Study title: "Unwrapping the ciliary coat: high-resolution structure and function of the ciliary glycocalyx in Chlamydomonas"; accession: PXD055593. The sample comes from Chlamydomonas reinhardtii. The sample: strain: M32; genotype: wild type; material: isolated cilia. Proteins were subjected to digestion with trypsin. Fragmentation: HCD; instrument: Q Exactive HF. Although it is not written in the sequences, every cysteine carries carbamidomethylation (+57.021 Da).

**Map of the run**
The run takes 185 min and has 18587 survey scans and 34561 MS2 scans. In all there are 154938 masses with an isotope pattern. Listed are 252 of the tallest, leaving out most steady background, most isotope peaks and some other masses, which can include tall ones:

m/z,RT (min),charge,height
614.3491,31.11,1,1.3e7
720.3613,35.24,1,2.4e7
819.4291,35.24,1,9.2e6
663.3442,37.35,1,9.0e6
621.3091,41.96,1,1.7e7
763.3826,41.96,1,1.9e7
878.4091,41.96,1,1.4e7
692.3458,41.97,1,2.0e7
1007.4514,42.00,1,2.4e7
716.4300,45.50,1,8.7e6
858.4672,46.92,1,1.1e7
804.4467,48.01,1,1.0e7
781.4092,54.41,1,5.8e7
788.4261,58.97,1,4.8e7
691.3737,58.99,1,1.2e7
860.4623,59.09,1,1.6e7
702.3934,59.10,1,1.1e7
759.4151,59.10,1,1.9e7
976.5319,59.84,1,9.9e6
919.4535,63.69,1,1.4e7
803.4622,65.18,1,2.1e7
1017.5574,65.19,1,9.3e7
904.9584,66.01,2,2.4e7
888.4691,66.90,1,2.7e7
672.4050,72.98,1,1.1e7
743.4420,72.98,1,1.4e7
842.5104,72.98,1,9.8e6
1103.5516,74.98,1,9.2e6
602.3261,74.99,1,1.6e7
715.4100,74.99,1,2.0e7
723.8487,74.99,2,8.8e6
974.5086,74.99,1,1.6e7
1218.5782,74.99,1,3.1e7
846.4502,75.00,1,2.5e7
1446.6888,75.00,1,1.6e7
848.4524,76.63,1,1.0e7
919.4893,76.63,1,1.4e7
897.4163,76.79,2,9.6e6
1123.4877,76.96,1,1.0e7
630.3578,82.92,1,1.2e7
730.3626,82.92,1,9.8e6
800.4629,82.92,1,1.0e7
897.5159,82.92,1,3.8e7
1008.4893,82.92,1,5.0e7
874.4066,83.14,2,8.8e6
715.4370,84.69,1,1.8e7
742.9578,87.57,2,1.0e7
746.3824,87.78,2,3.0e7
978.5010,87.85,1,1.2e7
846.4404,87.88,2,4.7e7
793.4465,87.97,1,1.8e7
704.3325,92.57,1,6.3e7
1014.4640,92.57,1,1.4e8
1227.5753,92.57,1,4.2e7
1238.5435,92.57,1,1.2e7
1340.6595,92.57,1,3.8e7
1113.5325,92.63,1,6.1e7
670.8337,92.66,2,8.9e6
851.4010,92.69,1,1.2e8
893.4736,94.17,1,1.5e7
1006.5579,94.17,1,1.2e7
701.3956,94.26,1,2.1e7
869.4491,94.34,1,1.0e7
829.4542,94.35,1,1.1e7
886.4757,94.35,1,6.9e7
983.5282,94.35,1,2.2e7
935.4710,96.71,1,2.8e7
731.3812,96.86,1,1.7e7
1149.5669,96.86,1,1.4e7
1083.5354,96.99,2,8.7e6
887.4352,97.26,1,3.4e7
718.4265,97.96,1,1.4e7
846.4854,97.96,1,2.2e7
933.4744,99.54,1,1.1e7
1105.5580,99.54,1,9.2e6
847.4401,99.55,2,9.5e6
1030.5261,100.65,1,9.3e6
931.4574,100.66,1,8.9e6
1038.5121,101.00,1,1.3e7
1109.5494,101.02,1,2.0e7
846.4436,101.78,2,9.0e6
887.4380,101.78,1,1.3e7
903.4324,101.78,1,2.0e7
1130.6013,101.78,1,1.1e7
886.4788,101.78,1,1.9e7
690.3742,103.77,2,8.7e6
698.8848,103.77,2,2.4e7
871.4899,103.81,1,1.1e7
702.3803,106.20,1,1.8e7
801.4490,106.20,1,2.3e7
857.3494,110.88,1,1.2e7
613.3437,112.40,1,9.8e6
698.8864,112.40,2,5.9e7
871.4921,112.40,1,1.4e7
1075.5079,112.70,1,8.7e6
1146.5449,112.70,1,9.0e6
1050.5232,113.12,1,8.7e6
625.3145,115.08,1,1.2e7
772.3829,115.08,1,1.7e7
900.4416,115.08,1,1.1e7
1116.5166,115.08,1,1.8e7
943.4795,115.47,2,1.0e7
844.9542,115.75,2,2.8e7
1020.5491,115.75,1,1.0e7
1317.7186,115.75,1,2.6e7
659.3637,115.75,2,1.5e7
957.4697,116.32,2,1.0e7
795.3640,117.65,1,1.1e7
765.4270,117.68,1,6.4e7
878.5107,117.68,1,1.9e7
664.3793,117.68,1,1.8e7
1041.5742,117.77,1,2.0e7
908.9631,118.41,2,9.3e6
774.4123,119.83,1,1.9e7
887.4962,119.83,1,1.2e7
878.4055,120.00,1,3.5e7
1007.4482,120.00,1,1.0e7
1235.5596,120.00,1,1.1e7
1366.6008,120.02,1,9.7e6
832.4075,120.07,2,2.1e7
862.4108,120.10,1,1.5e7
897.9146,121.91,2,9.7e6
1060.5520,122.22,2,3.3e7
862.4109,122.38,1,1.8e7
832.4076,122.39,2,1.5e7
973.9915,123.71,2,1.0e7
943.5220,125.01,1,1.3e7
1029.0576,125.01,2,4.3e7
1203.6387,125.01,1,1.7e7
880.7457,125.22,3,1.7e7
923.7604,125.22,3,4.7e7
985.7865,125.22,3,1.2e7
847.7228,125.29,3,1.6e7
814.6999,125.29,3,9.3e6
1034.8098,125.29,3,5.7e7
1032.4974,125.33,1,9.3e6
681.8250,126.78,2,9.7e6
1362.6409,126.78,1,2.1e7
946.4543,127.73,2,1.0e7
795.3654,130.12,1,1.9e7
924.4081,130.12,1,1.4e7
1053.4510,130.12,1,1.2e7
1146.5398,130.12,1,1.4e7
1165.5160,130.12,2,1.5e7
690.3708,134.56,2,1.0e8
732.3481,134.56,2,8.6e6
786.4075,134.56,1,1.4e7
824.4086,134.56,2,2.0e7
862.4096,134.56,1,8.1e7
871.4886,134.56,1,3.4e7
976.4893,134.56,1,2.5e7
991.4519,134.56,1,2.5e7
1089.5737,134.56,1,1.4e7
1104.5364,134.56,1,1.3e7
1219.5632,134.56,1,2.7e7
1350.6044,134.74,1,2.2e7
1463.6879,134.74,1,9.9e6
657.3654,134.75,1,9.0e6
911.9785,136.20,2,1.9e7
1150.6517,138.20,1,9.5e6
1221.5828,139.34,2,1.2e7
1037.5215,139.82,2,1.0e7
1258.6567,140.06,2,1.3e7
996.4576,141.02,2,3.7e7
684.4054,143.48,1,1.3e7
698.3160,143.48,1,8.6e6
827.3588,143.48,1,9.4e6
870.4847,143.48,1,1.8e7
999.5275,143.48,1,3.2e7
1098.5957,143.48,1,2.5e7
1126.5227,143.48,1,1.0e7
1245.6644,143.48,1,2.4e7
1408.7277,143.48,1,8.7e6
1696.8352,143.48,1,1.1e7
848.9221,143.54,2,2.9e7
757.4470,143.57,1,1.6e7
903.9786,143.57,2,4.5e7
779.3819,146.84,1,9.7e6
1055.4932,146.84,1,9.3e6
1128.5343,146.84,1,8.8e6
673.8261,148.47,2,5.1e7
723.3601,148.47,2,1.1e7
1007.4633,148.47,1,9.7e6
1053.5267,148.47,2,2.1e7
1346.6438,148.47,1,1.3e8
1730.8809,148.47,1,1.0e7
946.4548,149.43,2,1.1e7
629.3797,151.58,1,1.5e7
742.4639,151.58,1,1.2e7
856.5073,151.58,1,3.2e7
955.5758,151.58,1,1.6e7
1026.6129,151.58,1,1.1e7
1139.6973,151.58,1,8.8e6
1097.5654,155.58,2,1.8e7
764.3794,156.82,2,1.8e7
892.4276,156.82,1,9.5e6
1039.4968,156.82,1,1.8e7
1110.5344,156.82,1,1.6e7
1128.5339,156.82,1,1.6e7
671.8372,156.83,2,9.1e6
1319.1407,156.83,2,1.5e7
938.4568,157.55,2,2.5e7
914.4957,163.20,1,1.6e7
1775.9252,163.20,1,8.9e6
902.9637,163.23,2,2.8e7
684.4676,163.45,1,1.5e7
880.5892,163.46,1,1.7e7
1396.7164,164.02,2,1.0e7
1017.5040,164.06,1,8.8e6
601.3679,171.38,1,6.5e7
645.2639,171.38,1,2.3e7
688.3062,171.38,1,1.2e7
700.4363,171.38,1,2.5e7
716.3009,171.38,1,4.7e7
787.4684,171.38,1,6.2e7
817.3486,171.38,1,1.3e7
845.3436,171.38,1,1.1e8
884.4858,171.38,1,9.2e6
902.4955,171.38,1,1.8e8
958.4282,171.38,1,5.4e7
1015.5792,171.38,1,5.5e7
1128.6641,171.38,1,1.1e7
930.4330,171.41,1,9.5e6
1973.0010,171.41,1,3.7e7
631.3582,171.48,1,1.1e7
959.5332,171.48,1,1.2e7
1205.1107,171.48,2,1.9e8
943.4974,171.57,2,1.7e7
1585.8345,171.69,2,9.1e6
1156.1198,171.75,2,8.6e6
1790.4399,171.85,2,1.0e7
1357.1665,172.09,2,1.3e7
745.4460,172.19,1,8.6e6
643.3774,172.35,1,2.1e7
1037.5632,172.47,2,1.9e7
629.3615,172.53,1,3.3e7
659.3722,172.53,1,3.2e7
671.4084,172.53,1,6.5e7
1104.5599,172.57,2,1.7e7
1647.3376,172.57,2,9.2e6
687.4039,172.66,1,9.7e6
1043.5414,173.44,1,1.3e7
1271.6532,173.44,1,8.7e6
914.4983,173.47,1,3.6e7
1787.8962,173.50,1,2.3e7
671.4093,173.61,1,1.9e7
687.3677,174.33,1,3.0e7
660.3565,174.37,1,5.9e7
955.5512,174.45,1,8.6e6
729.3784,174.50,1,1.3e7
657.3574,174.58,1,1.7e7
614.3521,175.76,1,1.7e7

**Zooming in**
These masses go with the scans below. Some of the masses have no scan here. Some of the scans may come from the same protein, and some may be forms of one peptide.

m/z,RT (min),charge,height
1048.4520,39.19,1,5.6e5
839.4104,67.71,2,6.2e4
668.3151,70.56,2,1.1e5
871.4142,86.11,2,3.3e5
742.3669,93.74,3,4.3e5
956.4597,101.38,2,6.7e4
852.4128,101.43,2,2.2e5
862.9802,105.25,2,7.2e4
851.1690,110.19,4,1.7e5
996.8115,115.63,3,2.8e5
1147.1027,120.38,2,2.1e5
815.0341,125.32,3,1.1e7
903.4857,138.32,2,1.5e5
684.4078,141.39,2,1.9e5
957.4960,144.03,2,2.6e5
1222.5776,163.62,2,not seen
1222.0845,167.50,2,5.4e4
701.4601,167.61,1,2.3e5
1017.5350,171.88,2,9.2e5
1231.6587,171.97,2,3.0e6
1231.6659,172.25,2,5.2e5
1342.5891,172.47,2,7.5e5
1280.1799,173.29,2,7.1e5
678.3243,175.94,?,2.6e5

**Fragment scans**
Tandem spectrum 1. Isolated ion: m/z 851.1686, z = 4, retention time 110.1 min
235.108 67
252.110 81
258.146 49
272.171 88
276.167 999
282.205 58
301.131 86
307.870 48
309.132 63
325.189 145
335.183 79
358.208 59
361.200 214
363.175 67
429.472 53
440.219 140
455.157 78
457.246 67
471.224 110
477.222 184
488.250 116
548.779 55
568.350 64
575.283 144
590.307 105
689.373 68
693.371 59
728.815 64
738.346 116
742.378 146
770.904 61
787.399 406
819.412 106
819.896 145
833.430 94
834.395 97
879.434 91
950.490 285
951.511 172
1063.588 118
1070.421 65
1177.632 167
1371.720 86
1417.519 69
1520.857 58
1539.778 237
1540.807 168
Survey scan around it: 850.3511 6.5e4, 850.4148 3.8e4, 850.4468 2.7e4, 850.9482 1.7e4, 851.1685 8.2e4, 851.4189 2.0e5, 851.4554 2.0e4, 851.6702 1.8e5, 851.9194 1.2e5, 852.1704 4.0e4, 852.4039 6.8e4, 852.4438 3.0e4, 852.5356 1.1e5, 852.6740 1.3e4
Candidate peptides: {"ADVKDNVHYAEDGSVVYPAGHNIVLYSPDTR": "probable, 90%"}
From: Uncharacterized protein (CHLRE_04g217914v5, A0A2K3DTF4)
Marked peaks: 235.108 [internal-YA], 252.110 [internal-HN], 258.146 [a3], 276.167 [y2], 301.131 [internal-HY], 309.132 [internal-GHN], 363.175 [b7-NH3++], 440.219 [b8++], 457.246 [internal-VKDN], 471.224 [y4-NH3], 477.222 [internal-PAGHN], 488.250 [y4], 575.283 [y5], 590.307 [internal-PAGHNI], 738.346 [y6], 742.378 [b7], 787.399 [y22+++], 833.430 [y7-H2O], 834.395 [y7-NH3], 879.434 [b8], 950.490 [y8], 1063.588 [y9], 1177.632 [y10], 1371.720 [y12], 1539.778 [y14]

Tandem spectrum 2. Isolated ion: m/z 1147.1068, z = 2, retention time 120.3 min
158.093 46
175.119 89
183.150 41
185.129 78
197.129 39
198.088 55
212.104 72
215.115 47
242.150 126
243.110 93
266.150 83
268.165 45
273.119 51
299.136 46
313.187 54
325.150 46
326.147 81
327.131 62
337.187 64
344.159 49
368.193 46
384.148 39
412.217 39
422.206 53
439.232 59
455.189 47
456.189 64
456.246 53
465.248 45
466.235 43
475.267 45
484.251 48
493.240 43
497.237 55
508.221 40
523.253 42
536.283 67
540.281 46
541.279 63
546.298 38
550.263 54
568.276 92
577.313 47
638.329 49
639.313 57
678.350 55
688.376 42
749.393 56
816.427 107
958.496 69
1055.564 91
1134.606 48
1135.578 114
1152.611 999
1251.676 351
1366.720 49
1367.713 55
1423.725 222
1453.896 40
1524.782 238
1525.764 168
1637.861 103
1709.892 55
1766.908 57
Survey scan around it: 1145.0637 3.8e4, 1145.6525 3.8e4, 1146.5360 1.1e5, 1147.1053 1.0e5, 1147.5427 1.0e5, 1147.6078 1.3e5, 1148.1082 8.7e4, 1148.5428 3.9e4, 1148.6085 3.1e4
Candidate peptides: {"ALGATNGALTGDVPPAAGAAAAAATGR": "confident, 99%"}
From: a variant or close relative of Flagellar WD repeat-containing protein Pf20 (PF20, P93107)
Marked peaks: 158.093 [y1-NH3], 175.119 [y1], 185.129 [b2], 197.129 [internal-VP], 215.115 [y2-NH3], 242.150 [b3], 243.110 [internal-NGA], 266.150 [internal-PPA], 273.119 [internal-TNG], 313.187 [b4], 337.187 [internal-PPAA], 344.159 [internal-GATN], 368.193 [internal-PAAGA], 439.232 [internal-PAAGAA], 465.248 [internal-PPAAGA], 475.267 [y5], 546.298 [y6], 568.276 [b7-NH3], 638.329 [b8-H2O], 639.313 [b8-NH3], 688.376 [y8], 816.427 [y10], 958.496 [y12], 1055.564 [y13], 1134.606 [y14-H2O], 1135.578 [y14-NH3], 1152.611 [y14], 1251.676 [y15], 1366.720 [y16], 1367.713 [y16 M+1], 1423.725 [y17], 1524.782 [y18], 1637.861 [y19]

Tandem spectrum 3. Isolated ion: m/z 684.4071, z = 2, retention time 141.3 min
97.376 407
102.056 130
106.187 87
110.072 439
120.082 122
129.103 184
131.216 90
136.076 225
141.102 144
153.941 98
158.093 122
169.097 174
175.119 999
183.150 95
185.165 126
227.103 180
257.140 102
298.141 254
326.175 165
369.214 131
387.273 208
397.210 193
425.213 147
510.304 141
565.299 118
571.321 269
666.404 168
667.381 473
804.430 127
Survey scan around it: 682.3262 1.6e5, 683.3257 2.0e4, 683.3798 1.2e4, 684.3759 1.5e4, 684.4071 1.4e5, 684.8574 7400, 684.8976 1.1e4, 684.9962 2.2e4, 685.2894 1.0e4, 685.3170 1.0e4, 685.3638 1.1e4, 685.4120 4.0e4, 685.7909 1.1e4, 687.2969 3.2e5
Candidate peptides: unassigned

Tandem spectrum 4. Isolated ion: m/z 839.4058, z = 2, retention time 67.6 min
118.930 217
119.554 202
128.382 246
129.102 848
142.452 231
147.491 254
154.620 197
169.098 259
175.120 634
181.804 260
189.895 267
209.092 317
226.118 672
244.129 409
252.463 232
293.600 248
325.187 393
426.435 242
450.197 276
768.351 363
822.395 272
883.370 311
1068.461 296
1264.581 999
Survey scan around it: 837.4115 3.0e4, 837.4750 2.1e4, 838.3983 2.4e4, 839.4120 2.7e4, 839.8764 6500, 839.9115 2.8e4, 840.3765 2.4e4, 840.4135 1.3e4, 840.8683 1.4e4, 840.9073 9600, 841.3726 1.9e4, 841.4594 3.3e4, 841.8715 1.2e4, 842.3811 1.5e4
Candidate peptides: {"DKVAPVGQDTFSEER": "probable, 90%"}
From: Trichohyalin-plectin-homology domain-containing protein (CHLRE_02g078550v5, A0A2K3E0E3)
Marked peaks: 169.098 [internal-AP], 175.120 [y1], 226.118 [b2-H2O], 244.129 [b2], 325.187 [b3-H2O], 768.351 [y6], 1068.461 [y9], 1264.581 [y11]

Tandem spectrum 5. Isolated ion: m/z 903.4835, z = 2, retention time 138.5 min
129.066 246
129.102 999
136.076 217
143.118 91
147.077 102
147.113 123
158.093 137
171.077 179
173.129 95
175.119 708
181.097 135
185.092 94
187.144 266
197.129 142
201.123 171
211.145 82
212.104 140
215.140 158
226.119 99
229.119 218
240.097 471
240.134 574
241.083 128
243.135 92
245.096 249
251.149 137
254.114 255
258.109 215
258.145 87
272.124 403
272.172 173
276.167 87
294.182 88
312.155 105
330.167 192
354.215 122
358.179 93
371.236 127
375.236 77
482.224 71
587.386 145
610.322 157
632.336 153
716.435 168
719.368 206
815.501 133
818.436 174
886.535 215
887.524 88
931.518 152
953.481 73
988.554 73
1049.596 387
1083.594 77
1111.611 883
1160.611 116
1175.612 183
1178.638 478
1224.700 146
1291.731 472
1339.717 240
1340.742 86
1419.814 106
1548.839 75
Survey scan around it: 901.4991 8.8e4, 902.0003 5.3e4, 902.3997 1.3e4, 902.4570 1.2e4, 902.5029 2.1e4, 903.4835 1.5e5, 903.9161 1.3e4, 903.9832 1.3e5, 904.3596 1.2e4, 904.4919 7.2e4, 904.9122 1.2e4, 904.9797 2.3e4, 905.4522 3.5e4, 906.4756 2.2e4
Candidate peptides: {"EQEKLEYAVEVLVTR": "confident, 99%"}
From: Uncharacterized protein (CHLRE_04g217914v5, A0A2K3DTF4)
Marked peaks: 136.076 [immonium Y], 158.093 [y1-NH3], 175.119 [y1], 240.097 [b2-H2O], 241.083 [b2-NH3], 258.109 [b2], 276.167 [y2], 375.236 [y3], 587.386 [y5], 610.322 [b5-H2O], 716.435 [y6], 815.501 [y7], 886.535 [y8], 1049.596 [y9], 1160.611 [y10-H2O], 1178.638 [y10], 1291.731 [y11], 1419.814 [y12], 1548.839 [y13]

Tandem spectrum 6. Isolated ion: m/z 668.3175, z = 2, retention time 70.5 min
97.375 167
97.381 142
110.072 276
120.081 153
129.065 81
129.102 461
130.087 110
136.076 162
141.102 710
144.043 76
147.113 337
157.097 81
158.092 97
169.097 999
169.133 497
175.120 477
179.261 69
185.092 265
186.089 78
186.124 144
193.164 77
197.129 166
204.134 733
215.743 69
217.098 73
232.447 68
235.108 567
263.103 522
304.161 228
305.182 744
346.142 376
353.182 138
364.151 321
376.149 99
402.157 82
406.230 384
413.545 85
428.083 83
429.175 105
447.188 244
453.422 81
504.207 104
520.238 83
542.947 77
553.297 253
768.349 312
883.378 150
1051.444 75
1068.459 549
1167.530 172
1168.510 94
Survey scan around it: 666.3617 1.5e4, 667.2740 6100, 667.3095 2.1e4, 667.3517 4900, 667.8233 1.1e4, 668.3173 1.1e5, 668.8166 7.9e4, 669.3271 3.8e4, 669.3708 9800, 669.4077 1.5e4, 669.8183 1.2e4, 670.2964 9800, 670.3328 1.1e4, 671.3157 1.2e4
Relative to scan 4, the neutral mass is about 342.18 Da lighter. The peaks in common include that scan's y1, y6 and y9.
Candidate peptides: {"APVGQDTFSEER": "confident, 99%"}
From: Trichohyalin-plectin-homology domain-containing protein (CHLRE_02g078550v5, A0A2K3E0E3)
Marked peaks: 120.081 [immonium F], 141.102 [a2], 158.092 [y1-NH3], 169.097 [b2], 175.120 [y1], 304.161 [y2], 346.142 [internal-DTF-H2O], 364.151 [internal-DTF], 520.238 [y4], 768.349 [y6], 883.378 [y7], 1051.444 [y9-NH3], 1068.459 [y9], 1167.530 [y10]

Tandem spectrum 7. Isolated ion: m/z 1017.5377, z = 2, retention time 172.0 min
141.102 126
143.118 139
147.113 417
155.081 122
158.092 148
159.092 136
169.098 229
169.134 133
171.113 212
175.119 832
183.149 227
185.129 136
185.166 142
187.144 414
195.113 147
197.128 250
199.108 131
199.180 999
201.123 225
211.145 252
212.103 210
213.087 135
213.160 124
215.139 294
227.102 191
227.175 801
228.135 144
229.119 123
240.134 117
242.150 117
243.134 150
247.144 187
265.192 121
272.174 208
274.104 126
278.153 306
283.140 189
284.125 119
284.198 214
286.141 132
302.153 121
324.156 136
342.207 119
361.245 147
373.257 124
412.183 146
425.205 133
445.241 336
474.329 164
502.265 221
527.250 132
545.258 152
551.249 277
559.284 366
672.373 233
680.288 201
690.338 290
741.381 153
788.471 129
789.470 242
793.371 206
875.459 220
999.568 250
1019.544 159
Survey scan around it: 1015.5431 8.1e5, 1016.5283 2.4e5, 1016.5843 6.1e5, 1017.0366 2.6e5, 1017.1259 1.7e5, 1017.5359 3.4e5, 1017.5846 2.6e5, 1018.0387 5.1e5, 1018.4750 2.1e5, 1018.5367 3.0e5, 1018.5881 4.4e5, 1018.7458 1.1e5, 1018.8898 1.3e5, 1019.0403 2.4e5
Candidate peptides: {"LLLGMSDGEVLLLEGTDMK": "probable, 90%"}
From: Uncharacterized protein (CHLRE_04g217914v5, A0A2K3DTF4)
Marked peaks: 147.113 [y1], 199.180 [a2], 227.175 [b2], 274.104 [internal-GTD], 278.153 [y2], 284.198 [internal-LLG], 286.141 [internal-GEV], 302.153 [internal-LGM], 551.249 [y5], 680.288 [y6], 793.371 [y7], 1019.544 [y9]

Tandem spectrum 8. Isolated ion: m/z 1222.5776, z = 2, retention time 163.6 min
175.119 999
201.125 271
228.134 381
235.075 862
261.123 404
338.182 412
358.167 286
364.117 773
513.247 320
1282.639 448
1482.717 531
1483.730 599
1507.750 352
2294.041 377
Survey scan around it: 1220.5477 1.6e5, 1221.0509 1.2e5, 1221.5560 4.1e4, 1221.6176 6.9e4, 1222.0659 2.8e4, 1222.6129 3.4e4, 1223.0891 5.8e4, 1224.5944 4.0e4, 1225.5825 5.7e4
Candidate peptides: {"M[Oxidation]SELEQQVAELTMQTEYQLR via the M+1 peak": "possible, 55%", "M[Oxidation]SELEQ[Deamidated]QVAELTMQTEYQLR": "unlikely, 15%", "M[Oxidation]SELEQQ[Deamidated]VAELTMQTEYQLR": "unlikely, 15%"}
From: Uncharacterized protein (CHLRE_04g217914v5, A0A2K3DTF4)
Marked peaks (first sequence): 175.119 [y1], 228.134 [internal-QV], 235.075 [b2], 364.117 [b3], 1282.639 [y10], 1482.717 [y12], 1483.730 [y12 M+1]

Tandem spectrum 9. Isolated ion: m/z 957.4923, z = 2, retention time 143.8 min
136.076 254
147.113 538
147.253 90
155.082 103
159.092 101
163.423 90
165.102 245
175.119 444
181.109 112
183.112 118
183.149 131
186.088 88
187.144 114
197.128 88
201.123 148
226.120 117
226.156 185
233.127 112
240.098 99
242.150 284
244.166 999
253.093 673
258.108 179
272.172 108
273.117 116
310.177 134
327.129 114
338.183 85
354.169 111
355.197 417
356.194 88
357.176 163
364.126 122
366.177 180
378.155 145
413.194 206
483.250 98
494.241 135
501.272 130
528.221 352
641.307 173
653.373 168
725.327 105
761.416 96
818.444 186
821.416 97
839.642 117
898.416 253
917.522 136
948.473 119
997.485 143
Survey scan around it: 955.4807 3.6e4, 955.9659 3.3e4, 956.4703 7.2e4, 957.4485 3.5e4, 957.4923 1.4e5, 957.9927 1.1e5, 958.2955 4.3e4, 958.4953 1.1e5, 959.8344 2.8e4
Candidate peptides: {"FQHDLQEVVGFLQEPK": "confident, 99%"}
From: Uncharacterized protein (CHLRE_04g217914v5, A0A2K3DTF4)
Marked peaks: 147.113 [y1], 226.156 [y2-H2O], 240.098 [internal-QE-H2O], 242.150 [internal-LQ], 244.166 [y2], 253.093 [internal-HD], 258.108 [internal-QE], 355.197 [y3-H2O], 357.176 [internal-DLQ], 366.177 [internal-HDL], 413.194 [b3], 483.250 [y4-H2O], 494.241 [internal-QHDL], 501.272 [y4], 528.221 [b4], 641.307 [b5], 761.416 [y6], 818.444 [y7], 898.416 [b7], 917.522 [y8], 948.473 [prec-H2O++], 997.485 [b8]

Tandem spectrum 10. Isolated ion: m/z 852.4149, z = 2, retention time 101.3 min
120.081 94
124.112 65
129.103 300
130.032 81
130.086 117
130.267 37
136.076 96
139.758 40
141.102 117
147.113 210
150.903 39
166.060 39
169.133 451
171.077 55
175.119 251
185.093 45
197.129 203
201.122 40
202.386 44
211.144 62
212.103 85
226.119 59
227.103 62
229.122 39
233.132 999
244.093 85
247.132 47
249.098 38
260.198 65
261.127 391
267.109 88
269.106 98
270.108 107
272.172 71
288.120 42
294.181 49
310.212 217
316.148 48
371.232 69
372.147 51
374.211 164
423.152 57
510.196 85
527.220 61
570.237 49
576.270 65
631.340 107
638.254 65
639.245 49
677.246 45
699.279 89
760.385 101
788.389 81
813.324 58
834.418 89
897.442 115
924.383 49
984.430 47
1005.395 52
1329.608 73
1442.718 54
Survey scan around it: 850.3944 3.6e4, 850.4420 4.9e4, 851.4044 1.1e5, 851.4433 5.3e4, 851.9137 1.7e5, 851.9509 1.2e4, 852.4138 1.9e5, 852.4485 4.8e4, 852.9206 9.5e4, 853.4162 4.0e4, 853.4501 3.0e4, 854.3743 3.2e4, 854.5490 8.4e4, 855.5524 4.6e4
Candidate peptides: {"M[Oxidation]LLSDVMHENEQLK via the M+1 peak": "confident, 99%"}
From: Trichohyalin-plectin-homology domain-containing protein (CHLRE_02g078550v5, A0A2K3E0E3)
Marked peaks: 129.103 [y1-H2O], 130.086 [y1-NH3], 147.113 [y1], 197.129 [b2-CH4SO], 233.132 [a2], 260.198 [y2], 261.127 [b2], 310.212 [b3-CH4SO], 316.148 [internal-LSD], 371.232 [y3-NH3], 374.211 [b3], 510.196 [internal-HENE], 576.270 [b5], 631.340 [y5], 760.385 [y6], 897.442 [y7], 1329.608 [y11]

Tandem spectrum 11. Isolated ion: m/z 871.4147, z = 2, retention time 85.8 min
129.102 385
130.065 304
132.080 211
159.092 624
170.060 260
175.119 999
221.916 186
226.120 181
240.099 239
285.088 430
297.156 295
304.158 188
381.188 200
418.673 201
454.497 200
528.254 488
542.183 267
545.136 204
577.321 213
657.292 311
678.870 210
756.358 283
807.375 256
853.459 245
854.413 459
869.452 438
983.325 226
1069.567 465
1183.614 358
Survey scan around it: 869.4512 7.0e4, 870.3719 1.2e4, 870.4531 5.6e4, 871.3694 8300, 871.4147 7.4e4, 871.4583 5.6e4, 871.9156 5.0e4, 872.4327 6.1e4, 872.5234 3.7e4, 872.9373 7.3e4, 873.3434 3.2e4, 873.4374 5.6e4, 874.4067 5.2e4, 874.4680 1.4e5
Candidate peptides: {"WDEQNSLLVESHER": "confident, 99%"}
From: Uncharacterized protein (CHLRE_04g217914v5, A0A2K3DTF4)
Marked peaks: 159.092 [immonium W], 175.119 [y1], 304.158 [y2], 528.254 [y4], 542.183 [b4-NH3], 657.292 [y5], 756.358 [y6], 869.452 [y7], 1069.567 [y9], 1183.614 [y10]

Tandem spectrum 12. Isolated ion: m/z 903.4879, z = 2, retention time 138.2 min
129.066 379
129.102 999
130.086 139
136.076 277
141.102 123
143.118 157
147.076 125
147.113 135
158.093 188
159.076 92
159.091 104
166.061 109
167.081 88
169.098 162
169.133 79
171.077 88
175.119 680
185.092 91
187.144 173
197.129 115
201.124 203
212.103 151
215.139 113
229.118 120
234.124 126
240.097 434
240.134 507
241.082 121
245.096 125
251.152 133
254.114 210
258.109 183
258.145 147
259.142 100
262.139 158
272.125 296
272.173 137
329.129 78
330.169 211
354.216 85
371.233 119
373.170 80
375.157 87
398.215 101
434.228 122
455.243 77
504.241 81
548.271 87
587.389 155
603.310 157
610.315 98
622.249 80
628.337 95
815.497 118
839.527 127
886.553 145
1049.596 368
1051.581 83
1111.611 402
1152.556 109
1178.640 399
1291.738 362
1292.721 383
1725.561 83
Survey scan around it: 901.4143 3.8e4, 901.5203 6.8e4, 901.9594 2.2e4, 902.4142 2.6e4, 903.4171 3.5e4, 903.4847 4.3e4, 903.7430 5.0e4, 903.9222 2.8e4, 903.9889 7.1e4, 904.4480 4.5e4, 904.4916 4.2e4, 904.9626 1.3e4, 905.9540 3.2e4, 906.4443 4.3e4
The same precursor as scan 5 and at about the same time. The peaks in common include that scan's b2, y1, y5, y7, y8, y9, y10 and y11.
Candidate peptides: {"EQEKLEYAVEVLVTR": "confident, 99%"}
From: Uncharacterized protein (CHLRE_04g217914v5, A0A2K3DTF4)
Marked peaks: 136.076 [immonium Y], 158.093 [y1-NH3], 175.119 [y1], 240.097 [b2-H2O], 241.082 [b2-NH3], 258.109 [b2], 259.142 [y2-NH3], 587.389 [y5], 610.315 [b5-H2O], 628.337 [b5], 815.497 [y7], 886.553 [y8], 1049.596 [y9], 1178.640 [y10], 1291.738 [y11]

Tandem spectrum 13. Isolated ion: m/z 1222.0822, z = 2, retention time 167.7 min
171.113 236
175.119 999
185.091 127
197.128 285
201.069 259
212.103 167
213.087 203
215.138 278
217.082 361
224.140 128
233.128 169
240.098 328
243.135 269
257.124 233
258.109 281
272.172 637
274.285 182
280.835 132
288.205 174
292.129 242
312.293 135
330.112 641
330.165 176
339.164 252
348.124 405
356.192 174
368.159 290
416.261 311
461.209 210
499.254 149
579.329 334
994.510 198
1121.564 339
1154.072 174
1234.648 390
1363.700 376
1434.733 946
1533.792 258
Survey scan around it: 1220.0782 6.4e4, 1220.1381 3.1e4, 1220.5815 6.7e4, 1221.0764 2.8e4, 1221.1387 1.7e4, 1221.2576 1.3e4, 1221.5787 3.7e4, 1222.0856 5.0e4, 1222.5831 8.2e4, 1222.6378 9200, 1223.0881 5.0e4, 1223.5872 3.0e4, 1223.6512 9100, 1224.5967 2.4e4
Candidate peptides: {"MSELEQQVAELTM[Oxidation]QTEYQLR": "probable, 90%"}
From: Uncharacterized protein (CHLRE_04g217914v5, A0A2K3DTF4)
Marked peaks: 175.119 [y1], 201.069 [b2-H2O], 288.205 [y2], 330.112 [b3-H2O], 330.165 [internal-SEL], 348.124 [b3], 356.192 [internal-QQV], 416.261 [y3], 461.209 [b4], 499.254 [internal-LEQQ], 579.329 [y4], 1121.564 [y9-CH4SO], 1234.648 [y10-CH4SO], 1363.700 [y11-CH4SO], 1434.733 [y12-CH4SO], 1533.792 [y13-CH4SO]

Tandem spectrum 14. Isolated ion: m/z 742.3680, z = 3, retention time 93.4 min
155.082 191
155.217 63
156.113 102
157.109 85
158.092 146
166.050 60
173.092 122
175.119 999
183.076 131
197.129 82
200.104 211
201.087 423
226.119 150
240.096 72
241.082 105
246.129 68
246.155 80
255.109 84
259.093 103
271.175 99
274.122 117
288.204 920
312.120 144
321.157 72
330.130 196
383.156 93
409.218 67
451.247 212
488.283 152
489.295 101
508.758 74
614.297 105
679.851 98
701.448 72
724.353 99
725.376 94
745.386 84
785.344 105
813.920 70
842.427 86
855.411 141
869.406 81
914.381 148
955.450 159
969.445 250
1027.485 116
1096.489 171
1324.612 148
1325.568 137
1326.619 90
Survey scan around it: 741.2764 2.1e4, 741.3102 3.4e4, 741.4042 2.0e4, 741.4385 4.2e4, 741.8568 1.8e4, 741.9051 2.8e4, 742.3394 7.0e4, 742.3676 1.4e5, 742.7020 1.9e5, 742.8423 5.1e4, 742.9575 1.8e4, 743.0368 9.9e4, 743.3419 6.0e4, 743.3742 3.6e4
Candidate peptides: {"[Gln->pyro-Glu]-QAAEEAERVELDRQEAEIR": "confident, 99%"}
From: Trichohyalin-plectin-homology domain-containing protein (CHLRE_02g078550v5, A0A2K3E0E3)
Marked peaks: 155.082 [a2], 157.109 [y1-H2O], 158.092 [y1-NH3], 166.050 [b2-NH3], 173.092 [internal-AE-CO], 175.119 [y1], 183.076 [b2], 201.087 [internal-AE], 226.119 [a3], 241.082 [internal-EE-H2O], 259.093 [internal-EE], 271.175 [y2-NH3], 288.204 [y2], 312.120 [internal-AEE-H2O], 330.130 [internal-AEE], 383.156 [b4], 451.247 [y7++], 488.283 [y4], 508.758 [y8++], 745.386 [y6], 869.406 [b15++], 969.445 [b17++], 1096.489 [b10], 1324.612 [b12]

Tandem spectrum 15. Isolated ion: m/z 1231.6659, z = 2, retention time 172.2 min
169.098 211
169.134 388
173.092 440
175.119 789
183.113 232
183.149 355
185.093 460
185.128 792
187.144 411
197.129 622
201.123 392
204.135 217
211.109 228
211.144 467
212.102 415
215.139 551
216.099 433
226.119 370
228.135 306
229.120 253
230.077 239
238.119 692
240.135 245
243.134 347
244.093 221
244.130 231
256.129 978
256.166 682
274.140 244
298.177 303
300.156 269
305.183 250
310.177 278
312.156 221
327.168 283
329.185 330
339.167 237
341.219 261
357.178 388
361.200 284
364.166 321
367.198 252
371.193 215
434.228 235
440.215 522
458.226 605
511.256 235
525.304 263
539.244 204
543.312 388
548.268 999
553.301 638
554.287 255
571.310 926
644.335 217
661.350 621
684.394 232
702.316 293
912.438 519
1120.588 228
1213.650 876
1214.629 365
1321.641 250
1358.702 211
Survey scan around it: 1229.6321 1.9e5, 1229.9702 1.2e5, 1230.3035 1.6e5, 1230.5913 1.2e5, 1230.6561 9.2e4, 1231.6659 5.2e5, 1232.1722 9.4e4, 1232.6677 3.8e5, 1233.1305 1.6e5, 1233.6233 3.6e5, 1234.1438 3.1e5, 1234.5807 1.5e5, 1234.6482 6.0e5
Candidate peptides: {"LAALDKLEDLLLAGNPLYNDYK": "likely, 75%", "NILMSSGDLLPSLNNQFKSARR via the M+1 peak": "unlikely, 5%"}
From: Dynein axonemal light chain 1 (LC1, Q9XHH2), if the peptide is right
Marked peaks (first sequence): 185.128 [b2], 256.166 [b3], 310.177 [y2], 539.244 [y4], 702.316 [y5], 912.438 [y7]

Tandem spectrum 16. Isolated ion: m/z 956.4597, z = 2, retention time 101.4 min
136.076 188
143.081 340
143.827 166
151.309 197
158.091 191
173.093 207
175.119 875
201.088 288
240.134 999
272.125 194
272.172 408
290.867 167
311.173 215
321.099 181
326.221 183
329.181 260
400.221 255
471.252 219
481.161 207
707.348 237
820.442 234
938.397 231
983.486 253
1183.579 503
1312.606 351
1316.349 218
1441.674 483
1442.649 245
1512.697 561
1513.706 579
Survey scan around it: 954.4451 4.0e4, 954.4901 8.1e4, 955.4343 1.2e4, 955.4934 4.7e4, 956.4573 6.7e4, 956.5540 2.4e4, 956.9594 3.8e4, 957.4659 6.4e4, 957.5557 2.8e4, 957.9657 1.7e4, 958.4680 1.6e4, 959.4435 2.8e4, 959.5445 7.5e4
Candidate peptides: {"AAEKAEEAEYLSAWSTR": "confident, 99%"}
From: Trichohyalin-plectin-homology domain-containing protein (CHLRE_02g078550v5, A0A2K3E0E3)
Marked peaks: 136.076 [immonium Y], 143.081 [b2], 158.091 [y1-NH3], 173.093 [internal-AE-CO], 175.119 [y1], 201.088 [internal-AE], 272.125 [b3], 311.173 [internal-AEK-H2O], 329.181 [internal-AEK], 400.221 [b4], 471.252 [b5], 707.348 [y6], 820.442 [y7], 983.486 [y8], 1183.579 [y10], 1312.606 [y11], 1441.674 [y12], 1512.697 [y13], 1513.706 [y13 M+1]

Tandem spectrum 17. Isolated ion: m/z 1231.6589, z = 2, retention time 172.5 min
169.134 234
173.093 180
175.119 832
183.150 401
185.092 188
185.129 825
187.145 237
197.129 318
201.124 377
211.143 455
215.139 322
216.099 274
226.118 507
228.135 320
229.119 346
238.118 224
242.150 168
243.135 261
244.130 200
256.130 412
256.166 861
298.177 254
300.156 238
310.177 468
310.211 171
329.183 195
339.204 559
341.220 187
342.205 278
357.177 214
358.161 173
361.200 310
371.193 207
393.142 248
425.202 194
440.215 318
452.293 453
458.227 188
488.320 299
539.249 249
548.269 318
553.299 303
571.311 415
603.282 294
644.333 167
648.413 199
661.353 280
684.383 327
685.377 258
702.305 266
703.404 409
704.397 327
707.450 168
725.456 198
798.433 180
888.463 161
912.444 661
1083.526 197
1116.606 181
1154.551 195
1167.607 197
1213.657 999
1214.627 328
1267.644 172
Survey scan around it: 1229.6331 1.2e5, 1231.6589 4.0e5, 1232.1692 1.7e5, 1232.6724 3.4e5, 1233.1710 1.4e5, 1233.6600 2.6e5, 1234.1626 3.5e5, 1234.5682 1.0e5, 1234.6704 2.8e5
Candidate peptides: {"LAALDKLEDLLLAGNPLYNDYK": "confident, 99%"}
From: Dynein axonemal light chain 1 (LC1, Q9XHH2)
Marked peaks: 185.129 [b2], 242.150 [internal-LAG], 256.166 [b3], 300.156 [internal-ALD], 310.177 [y2], 342.205 [internal-DLL], 358.161 [internal-LED], 371.193 [internal-AALD], 393.142 [internal-YND], 425.202 [y3], 539.249 [y4], 603.282 [internal-PLYND], 702.305 [y5], 707.450 [b7-H2O], 725.456 [b7], 912.444 [y7], 1083.526 [y9], 1154.551 [y10], 1267.644 [y11]

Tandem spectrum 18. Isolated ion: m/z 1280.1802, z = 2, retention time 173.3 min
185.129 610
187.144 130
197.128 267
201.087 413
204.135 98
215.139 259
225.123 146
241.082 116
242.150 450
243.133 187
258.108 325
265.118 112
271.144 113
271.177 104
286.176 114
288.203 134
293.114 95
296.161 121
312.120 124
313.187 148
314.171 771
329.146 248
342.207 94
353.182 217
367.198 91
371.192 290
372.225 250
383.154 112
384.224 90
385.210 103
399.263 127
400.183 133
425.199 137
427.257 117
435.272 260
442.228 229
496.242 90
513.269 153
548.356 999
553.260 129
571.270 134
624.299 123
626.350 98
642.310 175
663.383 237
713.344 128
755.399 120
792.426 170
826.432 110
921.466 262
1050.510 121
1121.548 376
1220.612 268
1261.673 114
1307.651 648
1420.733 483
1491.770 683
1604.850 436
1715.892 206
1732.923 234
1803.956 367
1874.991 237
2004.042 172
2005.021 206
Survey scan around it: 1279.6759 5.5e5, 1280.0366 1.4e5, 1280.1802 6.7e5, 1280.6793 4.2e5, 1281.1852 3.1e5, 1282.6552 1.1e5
Candidate peptides: {"IAELQEAAQLALSVAEEEDIFLR via the M+1 peak": "confident, 99%"}
From: Trichohyalin-plectin-homology domain-containing protein (CHLRE_02g078550v5, A0A2K3E0E3)
Marked peaks: 185.129 [b2], 201.087 [internal-AE], 215.139 [internal-EL-CO], 225.123 [internal-EL-H2O], 242.150 [internal-LQ], 243.133 [internal-EL], 258.108 [internal-QE], 271.177 [y2-NH3], 286.176 [a3], 288.203 [y2], 296.161 [b3-H2O], 313.187 [internal-AQL], 314.171 [b3], 329.146 [internal-QEA], 353.182 [internal-ELQ-H2O], 371.192 [internal-ELQ], 384.224 [internal-AAQL], 399.263 [a4], 400.183 [internal-QEAA], 427.257 [b4], 435.272 [y3], 442.228 [internal-AELQ], 548.356 [y4], 663.383 [y5], 755.399 [b7], 792.426 [y6], 826.432 [b8], 921.466 [y7], 1050.510 [y8], 1121.548 [y9], 1220.612 [y10], 1307.651 [y11], 1420.733 [y12], 1491.770 [y13], 1604.850 [y14], 1715.892 [y15-NH3], 1732.923 [y15], 1803.956 [y16], 1874.991 [y17], 2004.042 [y18]

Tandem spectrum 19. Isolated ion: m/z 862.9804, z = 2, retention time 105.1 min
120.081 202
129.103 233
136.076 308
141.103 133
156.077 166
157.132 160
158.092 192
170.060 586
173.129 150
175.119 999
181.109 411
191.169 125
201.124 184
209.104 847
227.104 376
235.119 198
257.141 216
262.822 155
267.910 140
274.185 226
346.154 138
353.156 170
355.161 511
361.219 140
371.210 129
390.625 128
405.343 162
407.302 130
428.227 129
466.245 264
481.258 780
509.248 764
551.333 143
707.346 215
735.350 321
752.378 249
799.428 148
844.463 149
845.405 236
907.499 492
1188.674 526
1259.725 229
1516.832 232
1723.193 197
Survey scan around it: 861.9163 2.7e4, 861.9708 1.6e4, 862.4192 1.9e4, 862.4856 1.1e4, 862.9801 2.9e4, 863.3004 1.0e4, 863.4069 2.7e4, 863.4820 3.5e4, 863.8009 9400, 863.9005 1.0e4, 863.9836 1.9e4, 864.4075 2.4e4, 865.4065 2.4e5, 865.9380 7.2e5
Candidate peptides: {"HASGLAPLAPPVPNEVR": "probable, 90%"}
From: Uncharacterized protein (CHLRE_10g432770v5, A0A2K3D9Z2)
Marked peaks: 158.092 [y1-NH3], 175.119 [y1], 181.109 [a2], 209.104 [b2], 274.185 [y2], 353.156 [b4], 466.245 [b5], 481.258 [y9-NH3++], 907.499 [y8], 1188.674 [y11], 1259.725 [y12], 1516.832 [y15]

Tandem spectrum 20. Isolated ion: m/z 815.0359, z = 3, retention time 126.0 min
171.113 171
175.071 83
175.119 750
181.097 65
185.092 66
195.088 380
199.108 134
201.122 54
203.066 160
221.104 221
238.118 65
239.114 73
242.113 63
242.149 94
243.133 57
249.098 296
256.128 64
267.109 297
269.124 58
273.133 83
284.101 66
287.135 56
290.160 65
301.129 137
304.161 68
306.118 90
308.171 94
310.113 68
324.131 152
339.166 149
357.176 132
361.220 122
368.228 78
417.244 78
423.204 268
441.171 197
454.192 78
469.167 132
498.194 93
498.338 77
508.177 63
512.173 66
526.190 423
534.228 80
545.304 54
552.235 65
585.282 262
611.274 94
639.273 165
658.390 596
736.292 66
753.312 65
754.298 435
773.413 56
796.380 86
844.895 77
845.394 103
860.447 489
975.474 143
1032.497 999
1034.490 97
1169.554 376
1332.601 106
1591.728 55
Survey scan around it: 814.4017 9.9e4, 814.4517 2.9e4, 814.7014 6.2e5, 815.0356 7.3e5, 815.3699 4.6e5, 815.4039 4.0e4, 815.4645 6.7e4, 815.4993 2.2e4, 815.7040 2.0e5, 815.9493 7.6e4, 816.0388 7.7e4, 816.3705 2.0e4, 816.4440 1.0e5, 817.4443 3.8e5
Candidate peptides: {"GLASCQCWVPDPPGSNEQRER": "likely, 70%"}
From: Uncharacterized protein (CHLRE_04g217914v5, A0A2K3DTF4), if the peptide is right
Marked peaks: 171.113 [b2], 175.119 [y1], 242.149 [b3], 287.135 [y2-NH3], 304.161 [y2], 585.282 [y10++], 975.474 [y8], 1169.554 [y10]

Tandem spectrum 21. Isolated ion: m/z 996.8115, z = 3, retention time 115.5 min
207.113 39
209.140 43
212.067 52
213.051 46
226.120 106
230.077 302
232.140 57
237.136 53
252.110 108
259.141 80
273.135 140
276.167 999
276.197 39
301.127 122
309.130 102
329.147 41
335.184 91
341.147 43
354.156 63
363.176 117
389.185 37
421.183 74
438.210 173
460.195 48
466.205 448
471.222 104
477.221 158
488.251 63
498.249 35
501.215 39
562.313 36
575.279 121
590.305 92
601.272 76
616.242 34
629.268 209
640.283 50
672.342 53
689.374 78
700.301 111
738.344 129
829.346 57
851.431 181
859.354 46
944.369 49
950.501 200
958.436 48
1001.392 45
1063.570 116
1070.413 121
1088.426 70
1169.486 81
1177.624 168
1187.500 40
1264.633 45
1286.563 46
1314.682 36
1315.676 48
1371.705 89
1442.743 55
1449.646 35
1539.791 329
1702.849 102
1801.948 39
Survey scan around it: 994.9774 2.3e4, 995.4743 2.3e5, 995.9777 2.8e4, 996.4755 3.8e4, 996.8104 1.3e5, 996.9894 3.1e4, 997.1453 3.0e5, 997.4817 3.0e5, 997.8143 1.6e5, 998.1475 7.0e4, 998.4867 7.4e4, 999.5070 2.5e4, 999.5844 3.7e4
Compared with scan 1, the neutral mass is about 413.23 Da lighter. Recurring here: that scan's y4, y5, y6, y8, y9, y10, y12 and y14. Shifted by that mass: scan 1's b7 to 329.147 (b3 here), b8 to 466.205 (b4 here).
Candidate peptides: {"DNVHYAEDGSVVYPAGHNIVLYSPDTR": "confident, 99%"}
From: Uncharacterized protein (CHLRE_04g217914v5, A0A2K3DTF4)
Marked peaks: 209.140 [internal-VH-CO], 212.067 [b2-H2O], 213.051 [b2-NH3], 226.120 [internal-PAG], 230.077 [b2], 237.136 [internal-VH], 252.110 [internal-HN], 259.141 [y2-NH3], 273.135 [internal-HY-CO], 276.167 [y2], 301.127 [internal-HY], 309.130 [internal-GHN], 329.147 [b3], 363.176 [internal-PAGH], 389.185 [internal-YPAG], 438.210 [a4], 466.205 [b4], 471.222 [y4-NH3], 477.221 [internal-PAGHN], 488.251 [y4], 575.279 [y5], 590.305 [internal-PAGHNI], 601.272 [a5], 629.268 [b5], 700.301 [b6], 738.344 [y6], 829.346 [b7], 851.431 [y7], 944.369 [b8], 950.501 [y8], 1001.392 [b9], 1063.570 [y9], 1070.413 [b10-H2O], 1088.426 [b10], 1169.486 [b11-H2O], 1177.624 [y10], 1187.500 [b11], 1286.563 [b12], 1314.682 [y11], 1315.676 [y11 M+1], 1371.705 [y12], 1442.743 [y13], 1449.646 [b13], 1539.791 [y14], 1702.849 [y15], 1801.948 [y16]

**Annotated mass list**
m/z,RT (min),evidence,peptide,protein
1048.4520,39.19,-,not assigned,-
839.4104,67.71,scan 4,DKVAPVGQDTFSEER,Trichohyalin-plectin-homology domain-containing protein (A0A2K3E0E3)
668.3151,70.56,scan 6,APVGQDTFSEER,Trichohyalin-plectin-homology domain-containing protein (A0A2K3E0E3)
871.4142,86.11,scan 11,WDEQNSLLVESHER,Uncharacterized protein (A0A2K3DTF4)
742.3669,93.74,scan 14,[Gln->pyro-Glu]-QAAEEAERVELDRQEAEIR,Trichohyalin-plectin-homology domain-containing protein (A0A2K3E0E3)
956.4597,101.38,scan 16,AAEKAEEAEYLSAWSTR,Trichohyalin-plectin-homology domain-containing protein (A0A2K3E0E3)
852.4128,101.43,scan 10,M[Oxidation]LLSDVMHENEQLK via the M+1 peak,Trichohyalin-plectin-homology domain-containing protein (A0A2K3E0E3)
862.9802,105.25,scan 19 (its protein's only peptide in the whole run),HASGLAPLAPPVPNEVR,Uncharacterized protein (A0A2K3D9Z2) (rests on one peptide)
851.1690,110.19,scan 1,ADVKDNVHYAEDGSVVYPAGHNIVLYSPDTR,Uncharacterized protein (A0A2K3DTF4)
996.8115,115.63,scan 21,DNVHYAEDGSVVYPAGHNIVLYSPDTR,Uncharacterized protein (A0A2K3DTF4)
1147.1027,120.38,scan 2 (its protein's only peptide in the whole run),ALGATNGALTGDVPPAAGAAAAAATGR,a variant or close relative of PF20 (rests on one peptide)
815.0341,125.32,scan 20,GLASCQCWVPDPPGSNEQRER (uncertain),"Uncharacterized protein (A0A2K3DTF4), if the peptide is right"
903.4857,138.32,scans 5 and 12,EQEKLEYAVEVLVTR,Uncharacterized protein (A0A2K3DTF4)
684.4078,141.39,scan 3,not assigned,-
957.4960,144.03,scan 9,FQHDLQEVVGFLQEPK,Uncharacterized protein (A0A2K3DTF4)
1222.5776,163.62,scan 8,M[Oxidation]SELEQQVAELTMQTEYQLR via the M+1 peak (uncertain),Uncharacterized protein (A0A2K3DTF4)
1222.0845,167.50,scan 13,MSELEQQVAELTM[Oxidation]QTEYQLR,Uncharacterized protein (A0A2K3DTF4)
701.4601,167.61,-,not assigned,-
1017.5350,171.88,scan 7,LLLGMSDGEVLLLEGTDMK,Uncharacterized protein (A0A2K3DTF4)
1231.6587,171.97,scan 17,LAALDKLEDLLLAGNPLYNDYK,LC1
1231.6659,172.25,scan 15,LAALDKLEDLLLAGNPLYNDYK (uncertain),"LC1, if the peptide is right"
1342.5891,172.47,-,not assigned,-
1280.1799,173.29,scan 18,IAELQEAAQLALSVAEEEDIFLR via the M+1 peak,Trichohyalin-plectin-homology domain-containing protein (A0A2K3E0E3)
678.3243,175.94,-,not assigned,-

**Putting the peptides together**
- Scans 1, 5, 7, 8, 9, 11, 12, 13 and 21: 7 peptides of Uncharacterized protein (CHLRE_04g217914v5, A0A2K3DTF4). These scans cover residues 16-46, 219-237, 635-649, 659-678, 767-780 and 1021-1036 of its 1316 residues. Scan 20 may belong here too.
- Scans 4, 6, 10, 14, 16 and 18: 6 peptides of Trichohyalin-plectin-homology domain-containing protein (CHLRE_02g078550v5, A0A2K3E0E3). These scans cover residues 17-31, 64-82, 111-124, 349-365 and 407-429 of its 462 residues.